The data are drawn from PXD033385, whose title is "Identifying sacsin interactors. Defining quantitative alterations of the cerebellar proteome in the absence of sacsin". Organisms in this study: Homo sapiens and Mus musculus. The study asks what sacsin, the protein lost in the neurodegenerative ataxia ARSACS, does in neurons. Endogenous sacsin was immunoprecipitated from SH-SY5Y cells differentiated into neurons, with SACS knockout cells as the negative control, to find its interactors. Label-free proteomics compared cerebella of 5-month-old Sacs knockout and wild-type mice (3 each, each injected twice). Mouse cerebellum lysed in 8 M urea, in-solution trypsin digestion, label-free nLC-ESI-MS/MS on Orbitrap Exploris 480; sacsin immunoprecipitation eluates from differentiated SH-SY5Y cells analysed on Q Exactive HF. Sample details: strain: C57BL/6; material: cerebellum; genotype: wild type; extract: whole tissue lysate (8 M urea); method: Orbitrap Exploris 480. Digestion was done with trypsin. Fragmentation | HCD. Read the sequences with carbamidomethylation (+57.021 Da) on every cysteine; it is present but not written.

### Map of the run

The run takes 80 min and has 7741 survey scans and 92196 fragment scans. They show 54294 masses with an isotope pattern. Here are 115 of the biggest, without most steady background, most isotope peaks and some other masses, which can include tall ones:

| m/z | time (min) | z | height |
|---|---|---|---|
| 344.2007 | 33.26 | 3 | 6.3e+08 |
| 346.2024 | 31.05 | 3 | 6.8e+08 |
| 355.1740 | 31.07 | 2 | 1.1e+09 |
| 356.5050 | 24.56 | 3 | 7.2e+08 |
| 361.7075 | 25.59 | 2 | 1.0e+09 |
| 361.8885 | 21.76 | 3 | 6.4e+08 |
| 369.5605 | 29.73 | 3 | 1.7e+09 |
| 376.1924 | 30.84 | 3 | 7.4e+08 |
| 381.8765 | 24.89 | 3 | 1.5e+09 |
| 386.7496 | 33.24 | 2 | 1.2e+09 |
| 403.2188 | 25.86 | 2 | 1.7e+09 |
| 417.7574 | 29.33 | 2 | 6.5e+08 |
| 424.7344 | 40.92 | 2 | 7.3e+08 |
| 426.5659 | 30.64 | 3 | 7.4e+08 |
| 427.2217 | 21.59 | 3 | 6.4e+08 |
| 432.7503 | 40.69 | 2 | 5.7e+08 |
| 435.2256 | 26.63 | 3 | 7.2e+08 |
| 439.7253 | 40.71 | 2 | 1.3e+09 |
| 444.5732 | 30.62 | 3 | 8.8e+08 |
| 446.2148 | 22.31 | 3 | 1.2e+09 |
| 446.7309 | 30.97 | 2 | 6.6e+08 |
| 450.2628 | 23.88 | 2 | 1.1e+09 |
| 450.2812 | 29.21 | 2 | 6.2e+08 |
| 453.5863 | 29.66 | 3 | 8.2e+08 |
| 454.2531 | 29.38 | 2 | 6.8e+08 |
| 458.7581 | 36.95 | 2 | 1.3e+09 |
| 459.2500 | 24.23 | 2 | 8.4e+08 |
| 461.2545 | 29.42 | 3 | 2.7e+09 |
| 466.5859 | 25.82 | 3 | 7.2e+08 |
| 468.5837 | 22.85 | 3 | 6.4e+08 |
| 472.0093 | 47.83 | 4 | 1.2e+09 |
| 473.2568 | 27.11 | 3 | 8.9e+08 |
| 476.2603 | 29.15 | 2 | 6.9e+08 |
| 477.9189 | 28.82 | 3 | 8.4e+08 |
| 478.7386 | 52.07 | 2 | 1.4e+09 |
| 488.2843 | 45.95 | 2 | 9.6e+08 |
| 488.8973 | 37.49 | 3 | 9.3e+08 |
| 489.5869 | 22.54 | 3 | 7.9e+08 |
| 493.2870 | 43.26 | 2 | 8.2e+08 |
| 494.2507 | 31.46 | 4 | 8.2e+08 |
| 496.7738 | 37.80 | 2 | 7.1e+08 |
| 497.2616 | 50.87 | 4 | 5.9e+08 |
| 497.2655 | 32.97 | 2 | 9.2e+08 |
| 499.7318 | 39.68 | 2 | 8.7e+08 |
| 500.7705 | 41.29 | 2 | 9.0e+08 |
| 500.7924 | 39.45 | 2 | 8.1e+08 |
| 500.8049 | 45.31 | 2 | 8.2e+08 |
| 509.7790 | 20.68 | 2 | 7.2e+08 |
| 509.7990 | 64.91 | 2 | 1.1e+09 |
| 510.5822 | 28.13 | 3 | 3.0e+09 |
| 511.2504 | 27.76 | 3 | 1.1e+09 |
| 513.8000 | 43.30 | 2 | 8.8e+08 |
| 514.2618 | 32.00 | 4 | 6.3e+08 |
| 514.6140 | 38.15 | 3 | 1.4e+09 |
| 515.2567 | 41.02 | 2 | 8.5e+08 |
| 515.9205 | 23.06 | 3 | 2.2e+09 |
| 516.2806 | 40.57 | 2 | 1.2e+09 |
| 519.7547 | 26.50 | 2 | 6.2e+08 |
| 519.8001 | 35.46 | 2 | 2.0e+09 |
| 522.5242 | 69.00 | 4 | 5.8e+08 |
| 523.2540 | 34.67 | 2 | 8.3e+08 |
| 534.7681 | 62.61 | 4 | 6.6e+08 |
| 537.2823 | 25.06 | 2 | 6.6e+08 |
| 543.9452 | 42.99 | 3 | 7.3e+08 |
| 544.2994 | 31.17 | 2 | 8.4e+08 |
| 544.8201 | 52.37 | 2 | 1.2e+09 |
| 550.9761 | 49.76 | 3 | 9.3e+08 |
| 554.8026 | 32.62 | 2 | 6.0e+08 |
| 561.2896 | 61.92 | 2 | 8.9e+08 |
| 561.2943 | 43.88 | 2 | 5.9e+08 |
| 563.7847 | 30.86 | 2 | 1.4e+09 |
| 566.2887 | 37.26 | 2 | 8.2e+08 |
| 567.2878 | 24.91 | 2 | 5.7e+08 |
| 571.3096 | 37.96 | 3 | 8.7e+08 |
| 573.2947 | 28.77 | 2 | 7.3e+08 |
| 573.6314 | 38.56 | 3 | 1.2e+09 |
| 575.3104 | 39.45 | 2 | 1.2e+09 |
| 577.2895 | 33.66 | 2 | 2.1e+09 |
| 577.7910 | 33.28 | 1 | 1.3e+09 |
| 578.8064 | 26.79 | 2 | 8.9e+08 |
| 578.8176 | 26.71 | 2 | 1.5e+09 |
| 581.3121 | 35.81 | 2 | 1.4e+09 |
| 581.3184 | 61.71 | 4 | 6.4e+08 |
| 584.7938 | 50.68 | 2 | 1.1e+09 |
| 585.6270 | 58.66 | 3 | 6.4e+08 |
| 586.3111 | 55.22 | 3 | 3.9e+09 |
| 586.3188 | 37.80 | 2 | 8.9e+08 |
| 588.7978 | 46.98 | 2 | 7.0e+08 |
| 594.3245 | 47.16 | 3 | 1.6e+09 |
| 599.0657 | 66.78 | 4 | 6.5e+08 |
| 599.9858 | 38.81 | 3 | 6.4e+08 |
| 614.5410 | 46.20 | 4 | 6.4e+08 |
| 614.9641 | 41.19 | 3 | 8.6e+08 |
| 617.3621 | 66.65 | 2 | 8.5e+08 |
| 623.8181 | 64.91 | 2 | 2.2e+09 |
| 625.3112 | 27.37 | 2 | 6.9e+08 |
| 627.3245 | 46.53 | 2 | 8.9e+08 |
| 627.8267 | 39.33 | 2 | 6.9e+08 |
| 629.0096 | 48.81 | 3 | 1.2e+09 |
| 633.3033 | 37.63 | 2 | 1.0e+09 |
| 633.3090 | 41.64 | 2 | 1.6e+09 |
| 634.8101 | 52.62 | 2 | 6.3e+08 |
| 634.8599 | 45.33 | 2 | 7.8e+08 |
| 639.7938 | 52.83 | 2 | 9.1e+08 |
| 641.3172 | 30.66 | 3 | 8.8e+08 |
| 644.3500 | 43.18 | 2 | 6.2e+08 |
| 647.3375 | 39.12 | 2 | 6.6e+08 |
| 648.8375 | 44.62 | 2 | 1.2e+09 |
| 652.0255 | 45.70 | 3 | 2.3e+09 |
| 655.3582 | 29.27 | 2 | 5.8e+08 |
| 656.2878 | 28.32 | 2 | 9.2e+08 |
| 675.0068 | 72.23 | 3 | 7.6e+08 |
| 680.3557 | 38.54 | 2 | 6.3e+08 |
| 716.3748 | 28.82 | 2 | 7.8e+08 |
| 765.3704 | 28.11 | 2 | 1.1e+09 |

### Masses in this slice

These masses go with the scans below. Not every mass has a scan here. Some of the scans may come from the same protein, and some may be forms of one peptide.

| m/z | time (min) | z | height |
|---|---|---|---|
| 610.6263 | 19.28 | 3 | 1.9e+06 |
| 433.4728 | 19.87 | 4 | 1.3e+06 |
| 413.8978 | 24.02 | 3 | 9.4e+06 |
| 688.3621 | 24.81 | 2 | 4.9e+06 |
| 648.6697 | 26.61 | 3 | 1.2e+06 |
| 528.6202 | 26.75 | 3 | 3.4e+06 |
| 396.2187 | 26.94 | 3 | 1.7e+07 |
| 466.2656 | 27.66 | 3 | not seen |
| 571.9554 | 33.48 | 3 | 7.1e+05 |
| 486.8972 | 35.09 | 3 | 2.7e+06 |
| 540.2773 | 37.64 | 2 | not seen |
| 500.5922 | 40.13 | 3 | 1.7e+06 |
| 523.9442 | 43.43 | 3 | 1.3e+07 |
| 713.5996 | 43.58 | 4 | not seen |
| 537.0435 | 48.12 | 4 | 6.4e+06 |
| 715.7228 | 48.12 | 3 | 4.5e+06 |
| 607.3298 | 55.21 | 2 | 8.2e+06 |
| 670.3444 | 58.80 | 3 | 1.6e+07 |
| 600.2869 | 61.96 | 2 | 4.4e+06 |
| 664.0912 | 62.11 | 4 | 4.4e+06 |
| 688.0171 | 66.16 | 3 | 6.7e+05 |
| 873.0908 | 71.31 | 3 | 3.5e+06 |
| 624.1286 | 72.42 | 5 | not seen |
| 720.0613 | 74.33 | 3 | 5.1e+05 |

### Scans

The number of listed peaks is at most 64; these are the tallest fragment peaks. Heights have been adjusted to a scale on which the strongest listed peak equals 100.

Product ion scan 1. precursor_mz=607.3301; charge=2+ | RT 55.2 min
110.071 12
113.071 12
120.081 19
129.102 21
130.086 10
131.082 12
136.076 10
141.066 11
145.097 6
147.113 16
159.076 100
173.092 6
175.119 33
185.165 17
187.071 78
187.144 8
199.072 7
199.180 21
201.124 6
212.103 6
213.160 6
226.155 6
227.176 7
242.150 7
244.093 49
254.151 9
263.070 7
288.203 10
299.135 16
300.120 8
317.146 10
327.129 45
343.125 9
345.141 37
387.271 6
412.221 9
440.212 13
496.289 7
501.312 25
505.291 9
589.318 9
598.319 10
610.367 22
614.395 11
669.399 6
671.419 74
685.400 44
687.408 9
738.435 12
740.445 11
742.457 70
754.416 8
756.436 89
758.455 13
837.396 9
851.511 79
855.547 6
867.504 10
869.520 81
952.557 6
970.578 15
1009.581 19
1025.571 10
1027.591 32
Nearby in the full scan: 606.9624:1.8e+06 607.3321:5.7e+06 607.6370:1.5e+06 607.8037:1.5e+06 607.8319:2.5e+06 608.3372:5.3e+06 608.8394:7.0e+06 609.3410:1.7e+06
Peak labels: 175.119 is y1; 244.093 is b2; 288.203 is y2; 598.319 is p-H2O 2+; 614.395 is y6; 742.457 is y7; 855.547 is y8; 952.557 is y9-H2O
What it could be:
1. NEDIQVGGLIR, probability 90%

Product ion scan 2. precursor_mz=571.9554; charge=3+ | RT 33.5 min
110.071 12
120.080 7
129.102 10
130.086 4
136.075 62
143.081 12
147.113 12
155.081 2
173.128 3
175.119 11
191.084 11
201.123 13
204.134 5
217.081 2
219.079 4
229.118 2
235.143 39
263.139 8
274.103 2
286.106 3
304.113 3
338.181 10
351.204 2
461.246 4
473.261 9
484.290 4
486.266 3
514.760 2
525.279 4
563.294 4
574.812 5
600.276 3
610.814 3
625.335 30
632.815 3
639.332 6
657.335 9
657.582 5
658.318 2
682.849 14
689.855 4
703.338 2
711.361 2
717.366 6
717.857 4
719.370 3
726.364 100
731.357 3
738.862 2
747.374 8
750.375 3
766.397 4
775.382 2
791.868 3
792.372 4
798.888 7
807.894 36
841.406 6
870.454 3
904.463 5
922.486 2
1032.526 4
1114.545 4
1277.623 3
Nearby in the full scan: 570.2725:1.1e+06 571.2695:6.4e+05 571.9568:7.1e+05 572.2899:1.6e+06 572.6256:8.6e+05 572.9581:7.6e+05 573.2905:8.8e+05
Peak labels: 136.075 is Imm-Y; 173.128 is internal TV-CO; 175.119 is y1; 201.123 is internal TV; 217.081 is internal DT; 235.143 is a2; 263.139 is b2; 286.106 is internal SDT-H2O; 304.113 is internal SDT; 338.181 is y2; 461.246 is y7 2+; 525.279 is y8 2+; 574.812 is y9 2+; 625.335 is y10 2+; 682.849 is y11 2+; 717.366 is y12-H2O 2+; 717.857 is y12-NH3 2+; 726.364 is y12 2+; 798.888 is y13-H2O 2+; 807.894 is y13 2+; 904.463 is y7-NH3; 1032.526 is y8-NH3
What it could be:
1. VYSDTVQGQLREYR, probability 99%

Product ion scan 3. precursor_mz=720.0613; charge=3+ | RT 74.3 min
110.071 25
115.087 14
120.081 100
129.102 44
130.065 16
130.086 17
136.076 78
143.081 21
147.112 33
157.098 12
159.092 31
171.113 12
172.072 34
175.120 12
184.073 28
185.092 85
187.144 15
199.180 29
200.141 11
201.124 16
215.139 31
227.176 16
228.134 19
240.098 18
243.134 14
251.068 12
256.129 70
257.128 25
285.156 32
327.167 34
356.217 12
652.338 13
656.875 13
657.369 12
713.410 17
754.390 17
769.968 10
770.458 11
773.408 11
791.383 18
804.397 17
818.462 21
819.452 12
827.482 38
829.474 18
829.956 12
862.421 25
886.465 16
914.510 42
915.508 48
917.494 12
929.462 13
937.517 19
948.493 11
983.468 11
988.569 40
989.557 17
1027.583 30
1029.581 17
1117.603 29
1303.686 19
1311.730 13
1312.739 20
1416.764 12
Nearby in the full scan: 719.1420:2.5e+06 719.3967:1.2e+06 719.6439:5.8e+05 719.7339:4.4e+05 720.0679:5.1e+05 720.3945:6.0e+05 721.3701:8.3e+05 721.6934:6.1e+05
Peak labels: 129.102 is y1-H2O; 130.086 is y1-NH3; 147.112 is y1; 159.092 is Imm-W; 172.072 is b2; 285.156 is b3; 356.217 is internal LIE; 652.338 is y11 2+; 773.408 is y13 2+; 818.462 is y7; 829.956 is y14 2+; 914.510 is y8-NH3; 915.508 is y8-NH3 13C; 988.569 is y9; 1117.603 is y10; 1303.686 is y11; 1416.764 is y12
What it could be:
1. NGLTLIELWEGLTVDDIKK via the M+1 peak, probability 90%

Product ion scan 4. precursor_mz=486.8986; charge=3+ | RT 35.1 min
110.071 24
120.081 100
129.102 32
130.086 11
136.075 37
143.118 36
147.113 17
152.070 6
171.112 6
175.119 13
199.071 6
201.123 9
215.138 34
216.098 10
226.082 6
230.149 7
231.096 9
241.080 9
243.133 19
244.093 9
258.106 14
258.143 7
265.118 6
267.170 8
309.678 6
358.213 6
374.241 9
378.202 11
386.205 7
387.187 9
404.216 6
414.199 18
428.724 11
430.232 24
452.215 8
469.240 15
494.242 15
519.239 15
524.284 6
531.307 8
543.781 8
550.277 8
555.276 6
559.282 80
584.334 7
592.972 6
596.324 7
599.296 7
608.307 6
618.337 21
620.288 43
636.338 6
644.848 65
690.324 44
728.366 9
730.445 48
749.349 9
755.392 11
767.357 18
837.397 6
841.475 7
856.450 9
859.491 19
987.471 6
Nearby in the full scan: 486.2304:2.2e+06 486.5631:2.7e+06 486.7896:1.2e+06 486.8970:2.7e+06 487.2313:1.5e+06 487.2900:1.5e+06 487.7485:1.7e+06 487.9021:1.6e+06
Peak labels: 110.071 is Imm-H; 175.119 is y1; 216.098 is a2; 226.082 is b2-H2O; 244.093 is b2; 378.202 is y6 2+; 428.724 is y7 2+; 494.242 is y8 2+; 531.307 is y4; 543.781 is y9 2+; 599.296 is y10-H2O 2+; 608.307 is y10 2+; 618.337 is y5; 755.392 is y6; 856.450 is y7; 987.471 is y8
What it could be:
1. NEEVMTHSGLWR, probability 99%

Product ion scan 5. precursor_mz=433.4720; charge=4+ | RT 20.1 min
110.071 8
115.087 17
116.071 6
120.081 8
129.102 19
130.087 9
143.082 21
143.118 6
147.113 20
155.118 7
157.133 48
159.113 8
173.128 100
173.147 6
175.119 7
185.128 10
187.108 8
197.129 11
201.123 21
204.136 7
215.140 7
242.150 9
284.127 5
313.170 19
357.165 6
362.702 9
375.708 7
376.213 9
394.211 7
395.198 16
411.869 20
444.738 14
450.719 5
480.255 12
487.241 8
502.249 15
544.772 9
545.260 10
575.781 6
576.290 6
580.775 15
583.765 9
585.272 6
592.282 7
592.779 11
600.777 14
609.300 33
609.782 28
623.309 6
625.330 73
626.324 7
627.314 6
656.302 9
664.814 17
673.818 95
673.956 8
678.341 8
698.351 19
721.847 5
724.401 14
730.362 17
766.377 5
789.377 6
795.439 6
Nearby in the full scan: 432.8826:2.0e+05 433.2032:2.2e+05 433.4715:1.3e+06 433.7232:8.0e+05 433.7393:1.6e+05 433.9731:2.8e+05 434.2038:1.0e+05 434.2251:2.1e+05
Peak labels: 129.102 is y1-H2O; 130.087 is y1-NH3; 147.113 is y1; 157.133 is internal LA-CO; 173.128 is a2; 185.128 is internal LA; 201.123 is b2; 480.255 is y7 2+; 487.241 is y11 3+; 544.772 is y8 2+; 600.777 is y9-NH3 2+; 609.300 is y9 2+; 664.814 is y10-H2O 2+; 673.818 is y10 2+; 721.847 is y11-NH3 2+; 730.362 is y11 2+
What it could be:
1. SLALEEEQRQDREK, probability 99%

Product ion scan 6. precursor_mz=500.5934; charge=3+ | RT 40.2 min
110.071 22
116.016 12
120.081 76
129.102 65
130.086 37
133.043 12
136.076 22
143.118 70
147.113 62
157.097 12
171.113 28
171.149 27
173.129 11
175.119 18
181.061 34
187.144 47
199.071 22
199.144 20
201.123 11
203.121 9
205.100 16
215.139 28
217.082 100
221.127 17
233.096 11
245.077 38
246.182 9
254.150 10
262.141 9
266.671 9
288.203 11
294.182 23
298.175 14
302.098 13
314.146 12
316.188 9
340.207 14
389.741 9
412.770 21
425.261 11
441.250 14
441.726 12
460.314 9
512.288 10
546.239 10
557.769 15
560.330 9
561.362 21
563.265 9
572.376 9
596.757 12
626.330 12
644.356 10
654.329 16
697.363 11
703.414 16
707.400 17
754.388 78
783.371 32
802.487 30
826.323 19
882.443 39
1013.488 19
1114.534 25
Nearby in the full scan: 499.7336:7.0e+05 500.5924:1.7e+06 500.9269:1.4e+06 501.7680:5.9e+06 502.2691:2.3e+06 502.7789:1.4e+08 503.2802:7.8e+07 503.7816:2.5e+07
Peak labels: 129.102 is y1-H2O; 130.086 is y1-NH3; 133.043 is Imm-C(cam); 136.076 is Imm-Y; 147.113 is y1; 246.182 is y2; 460.314 is y4; 561.362 is y5; 826.323 is b6
What it could be:
1. KVYCCDLTTLVK, probability 85%
Further peaks fit a co-eluting peptide: DEGANAFFK [z=2] - 245.077 is b2; 294.182 is y2; 302.098 is b3; 441.250 is y3; 512.288 is y4; 626.330 is y5; 697.363 is y6; 754.388 is y7

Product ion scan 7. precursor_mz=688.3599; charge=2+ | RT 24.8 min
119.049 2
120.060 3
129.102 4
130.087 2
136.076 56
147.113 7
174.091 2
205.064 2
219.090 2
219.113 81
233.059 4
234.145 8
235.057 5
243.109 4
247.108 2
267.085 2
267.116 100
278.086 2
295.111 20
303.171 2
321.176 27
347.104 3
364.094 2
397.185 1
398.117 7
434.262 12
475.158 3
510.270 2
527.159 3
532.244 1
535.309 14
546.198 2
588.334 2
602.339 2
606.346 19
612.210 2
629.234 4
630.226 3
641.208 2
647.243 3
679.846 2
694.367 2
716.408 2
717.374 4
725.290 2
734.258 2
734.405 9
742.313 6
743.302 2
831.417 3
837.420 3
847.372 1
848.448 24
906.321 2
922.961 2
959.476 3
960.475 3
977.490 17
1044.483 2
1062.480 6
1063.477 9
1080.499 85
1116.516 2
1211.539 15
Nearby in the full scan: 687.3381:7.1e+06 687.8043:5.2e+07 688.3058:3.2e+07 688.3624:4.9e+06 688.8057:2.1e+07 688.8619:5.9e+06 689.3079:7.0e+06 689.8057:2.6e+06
Peak labels: none
What it could be: no reliable match

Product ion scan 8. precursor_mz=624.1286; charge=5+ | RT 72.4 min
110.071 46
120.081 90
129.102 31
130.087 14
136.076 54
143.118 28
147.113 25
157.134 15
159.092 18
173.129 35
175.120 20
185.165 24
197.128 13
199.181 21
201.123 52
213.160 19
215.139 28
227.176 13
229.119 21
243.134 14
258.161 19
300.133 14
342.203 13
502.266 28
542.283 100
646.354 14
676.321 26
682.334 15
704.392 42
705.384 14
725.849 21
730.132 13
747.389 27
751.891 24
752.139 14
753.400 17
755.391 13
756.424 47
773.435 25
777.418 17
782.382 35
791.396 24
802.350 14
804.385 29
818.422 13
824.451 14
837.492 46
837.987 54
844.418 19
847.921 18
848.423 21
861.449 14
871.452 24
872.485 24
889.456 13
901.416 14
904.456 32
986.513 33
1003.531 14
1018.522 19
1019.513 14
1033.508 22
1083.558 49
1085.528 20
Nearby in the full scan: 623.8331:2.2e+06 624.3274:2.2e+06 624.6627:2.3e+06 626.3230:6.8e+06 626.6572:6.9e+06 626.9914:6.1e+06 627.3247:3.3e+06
Peak labels: 110.071 is Imm-H; 136.076 is Imm-Y; 173.129 is a2; 175.120 is y1; 201.123 is b2; 342.203 is internal EVL; 542.283 is y9 2+; 646.354 is y11-H2O 2+; 782.382 is b14 2+; 818.422 is y6; 871.452 is y7-H2O; 889.456 is y7; 904.456 is b16 2+; 986.513 is y8; 1083.558 is y9
What it could be:
1. ISNADERLEAVHEVLMLLPPAHYETLR, probability 90%

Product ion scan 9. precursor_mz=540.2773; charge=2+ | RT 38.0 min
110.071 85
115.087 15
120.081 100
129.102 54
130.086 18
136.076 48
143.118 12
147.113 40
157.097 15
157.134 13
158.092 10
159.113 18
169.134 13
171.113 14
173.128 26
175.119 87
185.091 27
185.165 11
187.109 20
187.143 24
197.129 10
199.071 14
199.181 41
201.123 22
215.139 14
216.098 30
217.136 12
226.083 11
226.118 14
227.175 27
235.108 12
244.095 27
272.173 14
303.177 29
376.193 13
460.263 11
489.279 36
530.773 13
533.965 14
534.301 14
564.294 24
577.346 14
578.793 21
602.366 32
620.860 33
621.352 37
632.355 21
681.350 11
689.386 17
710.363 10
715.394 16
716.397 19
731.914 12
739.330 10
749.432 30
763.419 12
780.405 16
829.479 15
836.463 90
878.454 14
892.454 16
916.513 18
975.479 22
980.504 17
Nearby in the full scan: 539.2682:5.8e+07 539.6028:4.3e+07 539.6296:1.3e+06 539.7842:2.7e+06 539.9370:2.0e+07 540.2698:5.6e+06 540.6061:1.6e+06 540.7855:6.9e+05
Peak labels: 120.081 is Imm-F; 158.092 is y1-NH3; 175.119 is y1; 216.098 is a2; 226.083 is b2-H2O; 244.095 is b2; 376.193 is y3; 489.279 is y4; 602.366 is y5; 749.432 is y6; 836.463 is y7
What it could be:
1. NESFLLNSR, probability 99%

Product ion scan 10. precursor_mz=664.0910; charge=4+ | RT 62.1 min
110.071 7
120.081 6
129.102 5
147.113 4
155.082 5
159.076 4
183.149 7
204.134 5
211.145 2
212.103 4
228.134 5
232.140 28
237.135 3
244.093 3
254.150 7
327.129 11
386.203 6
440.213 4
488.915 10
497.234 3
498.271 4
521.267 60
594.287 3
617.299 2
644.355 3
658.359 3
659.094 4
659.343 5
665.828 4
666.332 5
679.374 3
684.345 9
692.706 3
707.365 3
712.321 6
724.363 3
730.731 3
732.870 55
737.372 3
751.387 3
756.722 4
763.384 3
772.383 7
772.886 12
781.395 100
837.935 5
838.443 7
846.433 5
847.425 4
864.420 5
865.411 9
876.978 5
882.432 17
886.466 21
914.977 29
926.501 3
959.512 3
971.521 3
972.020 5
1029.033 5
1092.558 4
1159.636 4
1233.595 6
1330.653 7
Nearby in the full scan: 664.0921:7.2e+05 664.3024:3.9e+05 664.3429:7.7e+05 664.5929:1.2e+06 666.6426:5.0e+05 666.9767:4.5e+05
Peak labels: 110.071 is Imm-H; 155.082 is internal GP; 159.076 is b2; 183.149 is internal PL-CO; 211.145 is internal PL; 212.103 is internal NP; 228.134 is internal LN; 232.140 is y2; 254.150 is b3-H2O; 327.129 is internal PND; 386.203 is b4; 440.213 is internal PNDL; 488.915 is y12 3+; 497.234 is internal PNDLG; 498.271 is y8 2+; 521.267 is y13 3+; 594.287 is internal PNDLGP; 684.345 is y11 2+; 712.321 is b7; 724.363 is y19 3+; 732.870 is y12 2+; 756.722 is y20 3+; 772.383 is y13-H2O 2+; 772.886 is y13-NH3 2+; 781.395 is y13 2+; 837.935 is y14 2+; 838.443 is y14 2+ 13C; 864.420 is b9-H2O; 865.411 is b9-NH3; 882.432 is b9; 886.466 is y15 2+; 914.977 is y16 2+; 971.521 is y17 2+; 972.020 is y17 2+ 13C; 1029.033 is b19 2+; 1092.558 is b11
What it could be:
1. ASLNPNDLGPLPPGWEERIHLDGR, probability 99%

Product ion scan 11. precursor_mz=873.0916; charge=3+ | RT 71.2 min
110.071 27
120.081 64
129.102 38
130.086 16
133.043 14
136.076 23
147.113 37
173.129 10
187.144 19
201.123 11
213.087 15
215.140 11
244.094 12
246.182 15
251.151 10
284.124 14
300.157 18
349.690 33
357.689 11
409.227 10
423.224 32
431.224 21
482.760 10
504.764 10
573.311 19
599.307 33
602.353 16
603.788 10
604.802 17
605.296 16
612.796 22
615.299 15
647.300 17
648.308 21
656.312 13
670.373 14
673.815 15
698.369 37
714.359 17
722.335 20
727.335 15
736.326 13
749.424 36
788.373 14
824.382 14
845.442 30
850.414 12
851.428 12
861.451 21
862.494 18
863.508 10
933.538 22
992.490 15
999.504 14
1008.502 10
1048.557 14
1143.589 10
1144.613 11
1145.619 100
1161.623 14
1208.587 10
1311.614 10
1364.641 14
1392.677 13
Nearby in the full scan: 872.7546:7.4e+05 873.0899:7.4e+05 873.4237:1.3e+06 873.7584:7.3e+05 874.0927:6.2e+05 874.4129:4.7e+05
Peak labels: none
What it could be: no reliable match

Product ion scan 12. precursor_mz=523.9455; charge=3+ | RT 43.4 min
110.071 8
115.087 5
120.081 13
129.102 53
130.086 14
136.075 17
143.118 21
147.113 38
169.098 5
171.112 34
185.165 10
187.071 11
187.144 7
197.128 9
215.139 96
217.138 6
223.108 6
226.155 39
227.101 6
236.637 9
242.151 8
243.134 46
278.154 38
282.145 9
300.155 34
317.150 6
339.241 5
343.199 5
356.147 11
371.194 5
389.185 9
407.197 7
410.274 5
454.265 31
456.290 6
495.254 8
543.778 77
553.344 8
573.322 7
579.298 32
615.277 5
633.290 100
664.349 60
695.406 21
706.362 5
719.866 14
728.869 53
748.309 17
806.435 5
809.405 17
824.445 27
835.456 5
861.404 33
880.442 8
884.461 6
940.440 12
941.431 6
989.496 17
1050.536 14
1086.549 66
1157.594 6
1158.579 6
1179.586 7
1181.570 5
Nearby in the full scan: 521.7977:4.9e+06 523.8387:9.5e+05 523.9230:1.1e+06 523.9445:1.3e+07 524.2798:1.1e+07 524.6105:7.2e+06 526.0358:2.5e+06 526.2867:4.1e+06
Peak labels: 129.102 is y1-H2O; 130.086 is y1-NH3; 143.118 is internal GL-CO; 147.113 is y1; 169.098 is internal AP; 171.112 is internal GL; 187.071 is internal EG; 215.139 is a2; 226.155 is internal PK; 227.101 is internal PE; 242.151 is internal GLA; 243.134 is b2; 278.154 is y2; 282.145 is b3-H2O; 300.155 is b3; 317.150 is y5 2+; 339.241 is internal PKL; 356.147 is internal PEE; 371.194 is internal EGLA; 389.185 is y3-H2O; 407.197 is y3; 410.274 is internal LAPK; 454.265 is internal PKLD; 495.254 is y8 2+; 543.778 is y9 2+; 579.298 is y10 2+; 615.277 is y5-H2O; 633.290 is y5; 664.349 is y12 2+; 719.866 is y13-H2O 2+; 728.869 is y13 2+; 861.404 is y7; 989.496 is y8; 1086.549 is y9; 1157.594 is y10
What it could be:
1. IEGLAPKLDPEEMK, probability 99%

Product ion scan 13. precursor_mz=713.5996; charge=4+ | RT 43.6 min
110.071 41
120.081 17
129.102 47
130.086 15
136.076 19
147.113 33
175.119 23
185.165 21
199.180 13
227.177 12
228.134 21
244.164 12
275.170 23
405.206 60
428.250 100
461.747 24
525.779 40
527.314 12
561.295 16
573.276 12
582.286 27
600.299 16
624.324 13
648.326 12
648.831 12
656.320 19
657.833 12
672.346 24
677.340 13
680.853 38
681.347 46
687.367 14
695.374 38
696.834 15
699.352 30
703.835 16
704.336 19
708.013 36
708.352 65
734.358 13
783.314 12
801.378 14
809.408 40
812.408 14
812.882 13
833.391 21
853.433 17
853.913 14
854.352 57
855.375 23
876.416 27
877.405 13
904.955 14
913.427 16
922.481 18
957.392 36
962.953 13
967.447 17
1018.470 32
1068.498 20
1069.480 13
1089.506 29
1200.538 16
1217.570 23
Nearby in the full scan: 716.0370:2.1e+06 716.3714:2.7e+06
Peak labels: none
What it could be: no reliable match

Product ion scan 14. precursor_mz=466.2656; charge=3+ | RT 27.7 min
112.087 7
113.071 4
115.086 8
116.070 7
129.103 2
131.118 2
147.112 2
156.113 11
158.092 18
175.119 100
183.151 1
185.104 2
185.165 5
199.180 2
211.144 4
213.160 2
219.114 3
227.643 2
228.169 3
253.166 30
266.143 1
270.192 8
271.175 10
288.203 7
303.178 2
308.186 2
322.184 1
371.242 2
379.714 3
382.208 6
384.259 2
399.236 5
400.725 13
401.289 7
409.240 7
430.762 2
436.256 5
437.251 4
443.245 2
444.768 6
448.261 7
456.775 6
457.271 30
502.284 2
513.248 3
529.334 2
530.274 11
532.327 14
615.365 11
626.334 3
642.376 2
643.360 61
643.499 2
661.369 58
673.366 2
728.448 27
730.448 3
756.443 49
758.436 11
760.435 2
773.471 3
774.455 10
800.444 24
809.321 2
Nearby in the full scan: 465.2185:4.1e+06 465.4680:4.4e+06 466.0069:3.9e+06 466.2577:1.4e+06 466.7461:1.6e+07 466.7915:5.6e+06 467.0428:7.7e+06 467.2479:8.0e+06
Peak labels: none
What it could be: no confident match
Seems to contain ions of: LREMLIR [z=2] - 175.119 is y1; 270.192 is b2; 288.203 is y2; 399.236 is b3; 401.289 is y3; 530.274 is b4; 532.327 is y4; 643.360 is b5; 661.369 is y5; 756.443 is b6

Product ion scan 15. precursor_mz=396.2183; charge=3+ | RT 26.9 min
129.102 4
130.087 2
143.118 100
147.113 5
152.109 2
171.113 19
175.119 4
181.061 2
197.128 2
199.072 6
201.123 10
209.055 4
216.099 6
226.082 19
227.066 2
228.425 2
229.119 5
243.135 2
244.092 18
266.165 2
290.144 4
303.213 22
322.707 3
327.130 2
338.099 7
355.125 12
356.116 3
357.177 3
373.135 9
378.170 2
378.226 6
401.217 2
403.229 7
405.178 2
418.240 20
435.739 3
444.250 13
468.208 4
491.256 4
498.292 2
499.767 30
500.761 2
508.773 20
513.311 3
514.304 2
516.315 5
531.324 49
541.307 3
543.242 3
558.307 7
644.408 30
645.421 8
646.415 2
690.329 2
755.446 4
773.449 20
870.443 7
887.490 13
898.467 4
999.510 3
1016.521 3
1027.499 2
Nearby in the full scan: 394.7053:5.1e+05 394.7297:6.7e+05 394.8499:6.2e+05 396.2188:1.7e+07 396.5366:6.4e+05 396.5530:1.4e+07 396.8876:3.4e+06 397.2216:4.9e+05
Peak labels: 129.102 is y1-H2O; 130.087 is y1-NH3; 143.118 is a2; 147.113 is y1; 152.109 is y2 2+; 171.113 is b2; 201.123 is internal VE-CO; 216.099 is internal EN-CO; 226.082 is internal EN-H2O; 229.119 is internal VE; 243.135 is internal EL; 244.092 is internal EN; 266.165 is y4 2+; 303.213 is y2; 322.707 is y5 2+; 355.125 is internal ENE-H2O; 357.177 is internal NEL; 373.135 is internal ENE; 378.226 is y6-H2O 2+; 401.217 is y3-NH3; 418.240 is y3; 435.739 is y7-NH3 2+; 444.250 is y7 2+; 499.767 is y8-H2O 2+; 508.773 is y8 2+; 513.311 is y4-H2O; 514.304 is y4-NH3; 531.324 is y4; 543.242 is b5; 558.307 is y9 2+; 644.408 is y5; 755.446 is y6-H2O; 773.449 is y6; 887.490 is y7; 999.510 is y8-NH3; 1016.521 is y8
What it could be:
1. AVENELLDRK, probability 99%

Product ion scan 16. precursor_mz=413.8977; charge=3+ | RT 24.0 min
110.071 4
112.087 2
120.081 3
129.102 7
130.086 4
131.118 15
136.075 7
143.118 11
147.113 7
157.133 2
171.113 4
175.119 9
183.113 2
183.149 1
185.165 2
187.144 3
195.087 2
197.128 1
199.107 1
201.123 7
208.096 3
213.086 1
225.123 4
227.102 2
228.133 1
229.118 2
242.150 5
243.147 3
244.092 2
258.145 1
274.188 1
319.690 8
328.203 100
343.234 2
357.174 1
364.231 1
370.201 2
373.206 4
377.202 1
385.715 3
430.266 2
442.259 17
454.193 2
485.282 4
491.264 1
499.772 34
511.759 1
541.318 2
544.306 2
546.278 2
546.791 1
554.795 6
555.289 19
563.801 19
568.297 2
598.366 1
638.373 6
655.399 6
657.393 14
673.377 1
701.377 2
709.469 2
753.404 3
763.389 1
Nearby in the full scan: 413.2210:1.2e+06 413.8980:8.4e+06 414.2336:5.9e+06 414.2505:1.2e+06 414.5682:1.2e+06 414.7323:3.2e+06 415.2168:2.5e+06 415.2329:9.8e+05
Peak labels: 112.087 is Imm-R-NH3; 175.119 is y1; 201.123 is internal DI-CO; 213.086 is internal DP; 225.123 is b2-NH3; 229.118 is internal DI; 242.150 is b2; 244.092 is internal QD; 274.188 is y2; 319.690 is y5-NH3 2+; 328.203 is y5 2+; 357.174 is b3; 377.202 is y6-NH3 2+; 385.715 is y6 2+; 442.259 is y7 2+; 491.264 is y8-NH3 2+; 499.772 is y8 2+; 541.318 is y4-NH3; 554.795 is y9-H2O 2+; 555.289 is y9-NH3 2+; 563.801 is y9 2+; 638.373 is y5-NH3; 655.399 is y5; 753.404 is y6-NH3
What it could be:
1. LQDIDPQRVR, probability 99%

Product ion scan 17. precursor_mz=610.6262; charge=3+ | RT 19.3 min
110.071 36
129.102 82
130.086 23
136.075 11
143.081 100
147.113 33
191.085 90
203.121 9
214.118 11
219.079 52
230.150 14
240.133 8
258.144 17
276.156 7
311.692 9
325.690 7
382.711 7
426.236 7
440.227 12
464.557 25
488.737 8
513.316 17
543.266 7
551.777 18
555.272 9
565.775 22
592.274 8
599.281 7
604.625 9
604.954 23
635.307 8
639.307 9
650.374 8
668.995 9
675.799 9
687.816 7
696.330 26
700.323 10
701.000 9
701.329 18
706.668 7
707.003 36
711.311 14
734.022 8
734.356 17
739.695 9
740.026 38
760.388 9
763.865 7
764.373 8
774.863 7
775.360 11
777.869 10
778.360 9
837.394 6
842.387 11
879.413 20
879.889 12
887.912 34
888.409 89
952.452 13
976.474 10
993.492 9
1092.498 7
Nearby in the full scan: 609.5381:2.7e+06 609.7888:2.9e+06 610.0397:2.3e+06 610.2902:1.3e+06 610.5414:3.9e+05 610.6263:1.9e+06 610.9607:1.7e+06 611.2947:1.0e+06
Peak labels: 110.071 is Imm-H; 129.102 is y1-H2O; 130.086 is y1-NH3; 136.075 is Imm-Y; 147.113 is y1; 258.144 is y2-H2O; 276.156 is y2; 325.690 is b6 2+; 382.711 is b7 2+; 440.227 is b8 2+; 488.737 is b9-NH3 2+; 513.316 is b5; 565.775 is b10 2+; 604.625 is p-H2O 3+; 604.954 is p-NH3 3+; 639.307 is b11 2+; 650.374 is b6; 687.816 is b12-NH3 2+; 696.330 is b12 2+; 700.323 is y5; 777.869 is b13 2+; 837.394 is y6; 842.387 is b14 2+; 976.474 is b9-NH3; 993.492 is b9
What it could be:
1. RAALTHNDNHFNYEK, probability 99%

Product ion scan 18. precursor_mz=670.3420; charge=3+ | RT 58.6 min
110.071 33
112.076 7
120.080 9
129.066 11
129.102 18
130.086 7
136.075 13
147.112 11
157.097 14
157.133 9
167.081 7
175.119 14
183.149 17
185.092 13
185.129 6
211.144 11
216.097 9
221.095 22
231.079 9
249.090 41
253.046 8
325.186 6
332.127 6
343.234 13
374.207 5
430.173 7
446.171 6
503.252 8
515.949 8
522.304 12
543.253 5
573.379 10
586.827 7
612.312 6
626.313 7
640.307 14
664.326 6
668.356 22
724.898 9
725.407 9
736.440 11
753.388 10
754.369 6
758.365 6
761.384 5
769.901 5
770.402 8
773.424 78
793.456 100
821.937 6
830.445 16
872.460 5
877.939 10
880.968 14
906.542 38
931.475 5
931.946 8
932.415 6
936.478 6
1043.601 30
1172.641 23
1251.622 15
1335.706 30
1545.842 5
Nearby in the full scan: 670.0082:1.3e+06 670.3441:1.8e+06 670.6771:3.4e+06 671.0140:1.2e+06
Peak labels: 110.071 is Imm-H; 136.075 is Imm-Y; 175.119 is y1; 183.149 is internal PI-CO; 185.092 is b2-CH4SO; 211.144 is internal PI; 216.097 is internal TN; 221.095 is a2; 231.079 is b2-H2O; 249.090 is b2; 325.186 is internal NPI; 332.127 is b3-H2O; 374.207 is internal PIY; 430.173 is internal YEH; 446.171 is b4-H2O; 503.252 is internal PIYE; 522.304 is y9 2+; 543.253 is internal IYEH; 586.827 is y10 2+; 640.307 is internal PIYEH; 668.356 is y11 2+; 724.898 is y12 2+; 725.407 is y12 2+ 13C; 736.440 is y6; 753.388 is internal PIYEHI; 773.424 is y13 2+; 793.456 is y7; 821.937 is y14-NH3 2+; 830.445 is y14 2+; 872.460 is y15-NH3 2+; 880.968 is y15 2+; 906.542 is y8; 1043.601 is y9; 1172.641 is y10; 1335.706 is y11; 1545.842 is y13
What it could be:
1. M(ox)TTNPIYEHIGYATLLR, probability 99%

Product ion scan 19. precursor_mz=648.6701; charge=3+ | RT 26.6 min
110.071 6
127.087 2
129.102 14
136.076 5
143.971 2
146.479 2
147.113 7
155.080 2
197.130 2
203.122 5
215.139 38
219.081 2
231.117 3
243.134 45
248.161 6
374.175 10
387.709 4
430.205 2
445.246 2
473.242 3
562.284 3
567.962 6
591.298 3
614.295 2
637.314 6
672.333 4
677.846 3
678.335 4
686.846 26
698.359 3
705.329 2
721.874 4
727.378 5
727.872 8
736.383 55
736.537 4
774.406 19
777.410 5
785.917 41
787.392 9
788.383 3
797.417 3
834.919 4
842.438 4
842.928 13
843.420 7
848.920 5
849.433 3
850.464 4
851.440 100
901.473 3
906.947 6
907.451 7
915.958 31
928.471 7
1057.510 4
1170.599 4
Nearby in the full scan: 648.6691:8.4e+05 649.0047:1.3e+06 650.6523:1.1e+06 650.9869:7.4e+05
Peak labels: 127.087 is internal GP-CO; 129.102 is y1-H2O; 147.113 is y1; 155.080 is internal GP; 203.122 is internal MV-CO; 215.139 is a2; 231.117 is internal MV; 243.134 is b2; 248.161 is y2; 374.175 is b3; 387.709 is y7 2+; 445.246 is a4; 473.242 is b4; 567.962 is y16 3+; 637.314 is y12 2+; 677.846 is y13-H2O 2+; 678.335 is y13-NH3 2+; 686.846 is y13 2+; 727.378 is y14-H2O 2+; 727.872 is y14-NH3 2+; 736.383 is y14 2+; 774.406 is y7; 777.410 is y15-NH3 2+; 785.917 is y15 2+; 842.438 is b8; 842.928 is y16-NH3 2+; 848.920 is b16 2+; 851.440 is y16 2+; 906.947 is y17-H2O 2+; 907.451 is y17-NH3 2+; 915.958 is y17 2+; 1170.599 is b11
What it could be:
1. LEMVVVNGRGDGPRSETK, probability 99%

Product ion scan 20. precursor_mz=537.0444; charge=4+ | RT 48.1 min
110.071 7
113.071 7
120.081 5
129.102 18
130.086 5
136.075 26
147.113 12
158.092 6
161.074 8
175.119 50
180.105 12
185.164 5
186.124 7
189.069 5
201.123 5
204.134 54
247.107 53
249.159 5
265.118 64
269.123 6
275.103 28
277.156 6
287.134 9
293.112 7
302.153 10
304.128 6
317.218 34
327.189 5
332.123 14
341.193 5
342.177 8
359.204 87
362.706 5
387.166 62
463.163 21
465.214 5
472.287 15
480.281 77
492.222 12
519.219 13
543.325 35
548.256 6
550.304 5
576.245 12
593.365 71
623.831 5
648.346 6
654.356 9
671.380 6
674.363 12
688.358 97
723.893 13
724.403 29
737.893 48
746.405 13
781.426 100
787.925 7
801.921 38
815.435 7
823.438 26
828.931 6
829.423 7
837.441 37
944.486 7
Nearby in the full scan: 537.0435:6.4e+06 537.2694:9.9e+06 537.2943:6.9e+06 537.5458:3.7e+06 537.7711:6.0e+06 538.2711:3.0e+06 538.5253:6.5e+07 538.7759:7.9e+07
Peak labels: 120.081 is Imm-F; 158.092 is y1-NH3; 175.119 is y1; 180.105 is y3 2+; 327.189 is y6-H2O 2+; 341.193 is y3-H2O; 342.177 is y3-NH3; 359.204 is y3; 472.287 is y4; 543.325 is y5; 623.831 is b10 2+; 654.356 is y6-NH3; 671.380 is y6; 688.358 is b11 2+; 737.893 is b12 2+; 801.921 is b13 2+; 828.931 is b14-NH3 2+; 837.441 is b14 2+
What it could be:
1. ILRWEGTRFSEVQALPSR, probability 90%
Further peaks fit a co-eluting peptide: EYGMIYLGK [z=2] - 147.113 is y1; 204.134 is y2; 293.112 is b2; 317.218 is y3; 480.281 is y4; 593.365 is y5; 724.403 is y6; 781.426 is y7; 944.486 is y8

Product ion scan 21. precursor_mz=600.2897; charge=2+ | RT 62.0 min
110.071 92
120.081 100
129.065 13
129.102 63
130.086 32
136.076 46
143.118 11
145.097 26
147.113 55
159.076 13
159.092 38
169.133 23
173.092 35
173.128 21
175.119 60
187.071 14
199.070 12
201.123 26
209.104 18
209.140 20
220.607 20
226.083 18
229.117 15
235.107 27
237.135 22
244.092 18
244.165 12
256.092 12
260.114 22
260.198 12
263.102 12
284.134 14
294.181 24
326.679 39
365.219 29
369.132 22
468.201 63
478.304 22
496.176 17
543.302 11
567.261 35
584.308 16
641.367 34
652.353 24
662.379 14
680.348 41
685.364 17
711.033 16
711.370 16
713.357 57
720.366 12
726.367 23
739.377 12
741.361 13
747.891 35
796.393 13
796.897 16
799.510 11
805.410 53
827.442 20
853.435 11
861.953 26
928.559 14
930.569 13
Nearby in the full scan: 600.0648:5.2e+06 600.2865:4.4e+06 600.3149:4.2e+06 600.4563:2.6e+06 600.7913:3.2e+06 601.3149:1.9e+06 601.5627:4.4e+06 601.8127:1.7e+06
Peak labels: 120.081 is Imm-F; 129.102 is y1-H2O; 130.086 is y1-NH3; 136.076 is Imm-Y; 147.113 is y1; 159.092 is Imm-W; 226.083 is b2-H2O; 244.092 is b2; 294.181 is y2; 365.219 is y3; 478.304 is y4; 641.367 is y5; 827.442 is y6
What it could be:
1. ENEWYLAFK, probability 99%

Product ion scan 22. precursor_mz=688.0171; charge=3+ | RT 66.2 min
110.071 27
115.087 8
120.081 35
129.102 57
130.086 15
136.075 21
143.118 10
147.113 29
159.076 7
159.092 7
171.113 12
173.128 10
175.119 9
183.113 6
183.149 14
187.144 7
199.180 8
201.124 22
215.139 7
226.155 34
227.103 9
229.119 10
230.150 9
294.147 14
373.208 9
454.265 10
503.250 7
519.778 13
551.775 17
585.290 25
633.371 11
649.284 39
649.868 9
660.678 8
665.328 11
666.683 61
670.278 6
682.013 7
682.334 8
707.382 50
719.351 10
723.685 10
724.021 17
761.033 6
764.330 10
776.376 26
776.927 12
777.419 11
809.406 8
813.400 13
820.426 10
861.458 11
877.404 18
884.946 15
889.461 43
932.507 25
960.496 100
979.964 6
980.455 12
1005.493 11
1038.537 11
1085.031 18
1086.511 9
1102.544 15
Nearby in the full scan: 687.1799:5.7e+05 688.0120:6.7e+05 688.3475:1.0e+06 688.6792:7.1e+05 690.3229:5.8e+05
Peak labels: 120.081 is Imm-F; 129.102 is y1-H2O; 130.086 is y1-NH3; 143.118 is internal GL-CO; 147.113 is y1; 171.113 is internal GL; 201.124 is internal LD-CO; 226.155 is internal PK; 227.103 is internal PE; 229.119 is internal LD; 230.150 is y2-CH4SO; 294.147 is y2; 454.265 is internal PKLD; 503.250 is y8 2+; 519.778 is y9-CH4SO 2+; 551.775 is y9 2+; 585.290 is y5-CH4SO; 649.284 is y5; 649.868 is b11 2+; 666.683 is p-CH4SO 3+; 682.013 is p-H2O 3+; 682.334 is p-NH3 3+; 707.382 is b12 2+; 719.351 is b5; 776.376 is b6; 813.400 is y7-CH4SO; 820.426 is b14 2+; 861.458 is a7; 877.404 is y7; 884.946 is b15 2+; 889.461 is b7; 932.507 is a8; 960.496 is b8; 1005.493 is y8; 1102.544 is y9
What it could be:
1. (ac)-MFRIEGLAPKLDPEEM(ox)K, probability 99%

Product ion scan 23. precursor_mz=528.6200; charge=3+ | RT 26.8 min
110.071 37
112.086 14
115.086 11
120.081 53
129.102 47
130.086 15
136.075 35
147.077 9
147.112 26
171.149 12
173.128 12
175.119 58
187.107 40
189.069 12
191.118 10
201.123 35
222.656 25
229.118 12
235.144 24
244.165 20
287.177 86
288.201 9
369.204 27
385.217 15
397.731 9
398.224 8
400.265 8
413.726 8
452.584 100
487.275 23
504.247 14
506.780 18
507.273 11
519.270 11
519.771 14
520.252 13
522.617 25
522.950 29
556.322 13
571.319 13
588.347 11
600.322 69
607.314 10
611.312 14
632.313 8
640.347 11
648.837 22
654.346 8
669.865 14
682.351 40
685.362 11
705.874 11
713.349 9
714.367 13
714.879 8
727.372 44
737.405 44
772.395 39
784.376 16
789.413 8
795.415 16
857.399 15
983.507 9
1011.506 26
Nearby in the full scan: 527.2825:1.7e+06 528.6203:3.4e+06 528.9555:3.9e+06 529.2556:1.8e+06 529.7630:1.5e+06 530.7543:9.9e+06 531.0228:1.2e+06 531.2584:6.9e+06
Peak labels: 112.086 is Imm-R-NH3; 175.119 is y1; 201.123 is a2; 222.656 is y3 2+; 229.118 is b2; 287.177 is y4 2+; 288.201 is y2; 385.217 is b3; 398.224 is b7 2+; 452.584 is y11 3+; 487.275 is y8 2+; 522.617 is p-H2O 3+; 522.950 is p-NH3 3+; 556.322 is y4-NH3; 600.322 is y10 2+; 611.312 is b5; 648.837 is b11 2+; 669.865 is y11-NH3 2+; 682.351 is b6; 685.362 is y5-NH3; 727.372 is y12-NH3 2+; 772.395 is y6-NH3; 789.413 is y6; 1011.506 is b9
What it could be:
1. IDRPEAISEERLR, probability 99%

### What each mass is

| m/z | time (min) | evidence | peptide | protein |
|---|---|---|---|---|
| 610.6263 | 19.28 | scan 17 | RAALTHNDNHFNYEK | Chn2 |
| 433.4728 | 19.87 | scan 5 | SLALEEEQRQDREK | Hhatl |
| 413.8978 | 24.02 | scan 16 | LQDIDPQRVR | Lgi3 |
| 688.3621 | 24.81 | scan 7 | not assigned | - |
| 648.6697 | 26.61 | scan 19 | LEMVVVNGRGDGPRSETK | Nfasc |
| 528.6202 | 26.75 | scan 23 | IDRPEAISEERLR | Sar1b |
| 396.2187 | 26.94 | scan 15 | AVENELLDRK | Gss |
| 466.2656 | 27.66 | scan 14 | not assigned | - |
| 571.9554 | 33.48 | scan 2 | VYSDTVQGQLREYR | Nfasc |
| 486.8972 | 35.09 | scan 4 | NEEVMTHSGLWR | Cacng2 (or a close relative) |
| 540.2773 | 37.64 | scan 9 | NESFLLNSR | Btbd8 |
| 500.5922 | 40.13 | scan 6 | KVYCCDLTTLVK | Chn2 |
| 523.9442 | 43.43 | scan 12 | IEGLAPKLDPEEMK | Tomm5 |
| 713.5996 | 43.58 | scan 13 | not assigned | - |
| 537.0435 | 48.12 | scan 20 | ILRWEGTRFSEVQALPSR | Lgi3 |
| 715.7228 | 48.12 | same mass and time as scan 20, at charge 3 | ILRWEGTRFSEVQALPSR | Lgi3 |
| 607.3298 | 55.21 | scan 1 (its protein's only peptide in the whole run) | NEDIQVGGLIR | MEI1 (rests on one peptide) |
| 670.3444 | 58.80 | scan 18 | M(ox)TTNPIYEHIGYATLLR | Chn2 |
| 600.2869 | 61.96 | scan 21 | ENEWYLAFK | Msh2 |
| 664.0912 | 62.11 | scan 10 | ASLNPNDLGPLPPGWEERIHLDGR | Nedd4l |
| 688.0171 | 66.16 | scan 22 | (ac)-MFRIEGLAPKLDPEEM(ox)K | Tomm5 |
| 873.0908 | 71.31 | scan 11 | not assigned | - |
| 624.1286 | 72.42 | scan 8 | ISNADERLEAVHEVLMLLPPAHYETLR | Chn2 |
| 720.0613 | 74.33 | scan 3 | NGLTLIELWEGLTVDDIKK via the M+1 peak | Oxct1 |

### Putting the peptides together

- Scans 2 and 19: 2 peptides of Neurofascin (Nfasc, A0A087WPX3). These scans cover residues 849-862 and 906-923 of its 1347 residues.
- Scans 6, 8, 17 and 18: 4 peptides of Chimaerin (Chn2, Q3V2R3). These scans cover residues 147-163, 199-213, 273-284 and 378-404 of its 468 residues.
- Scans 12 and 22: 2 peptides of Mitochondrial import receptor subunit TOM5 homolog (Tomm5, B1AXP6). These scans cover residues 1-17 of its 51 residues.
- Scans 16 and 20: 2 peptides of Leucine-rich repeat LGI family member 3 (Lgi3, Q8K406). These scans cover residues 318-327 and 448-465 of its 548 residues.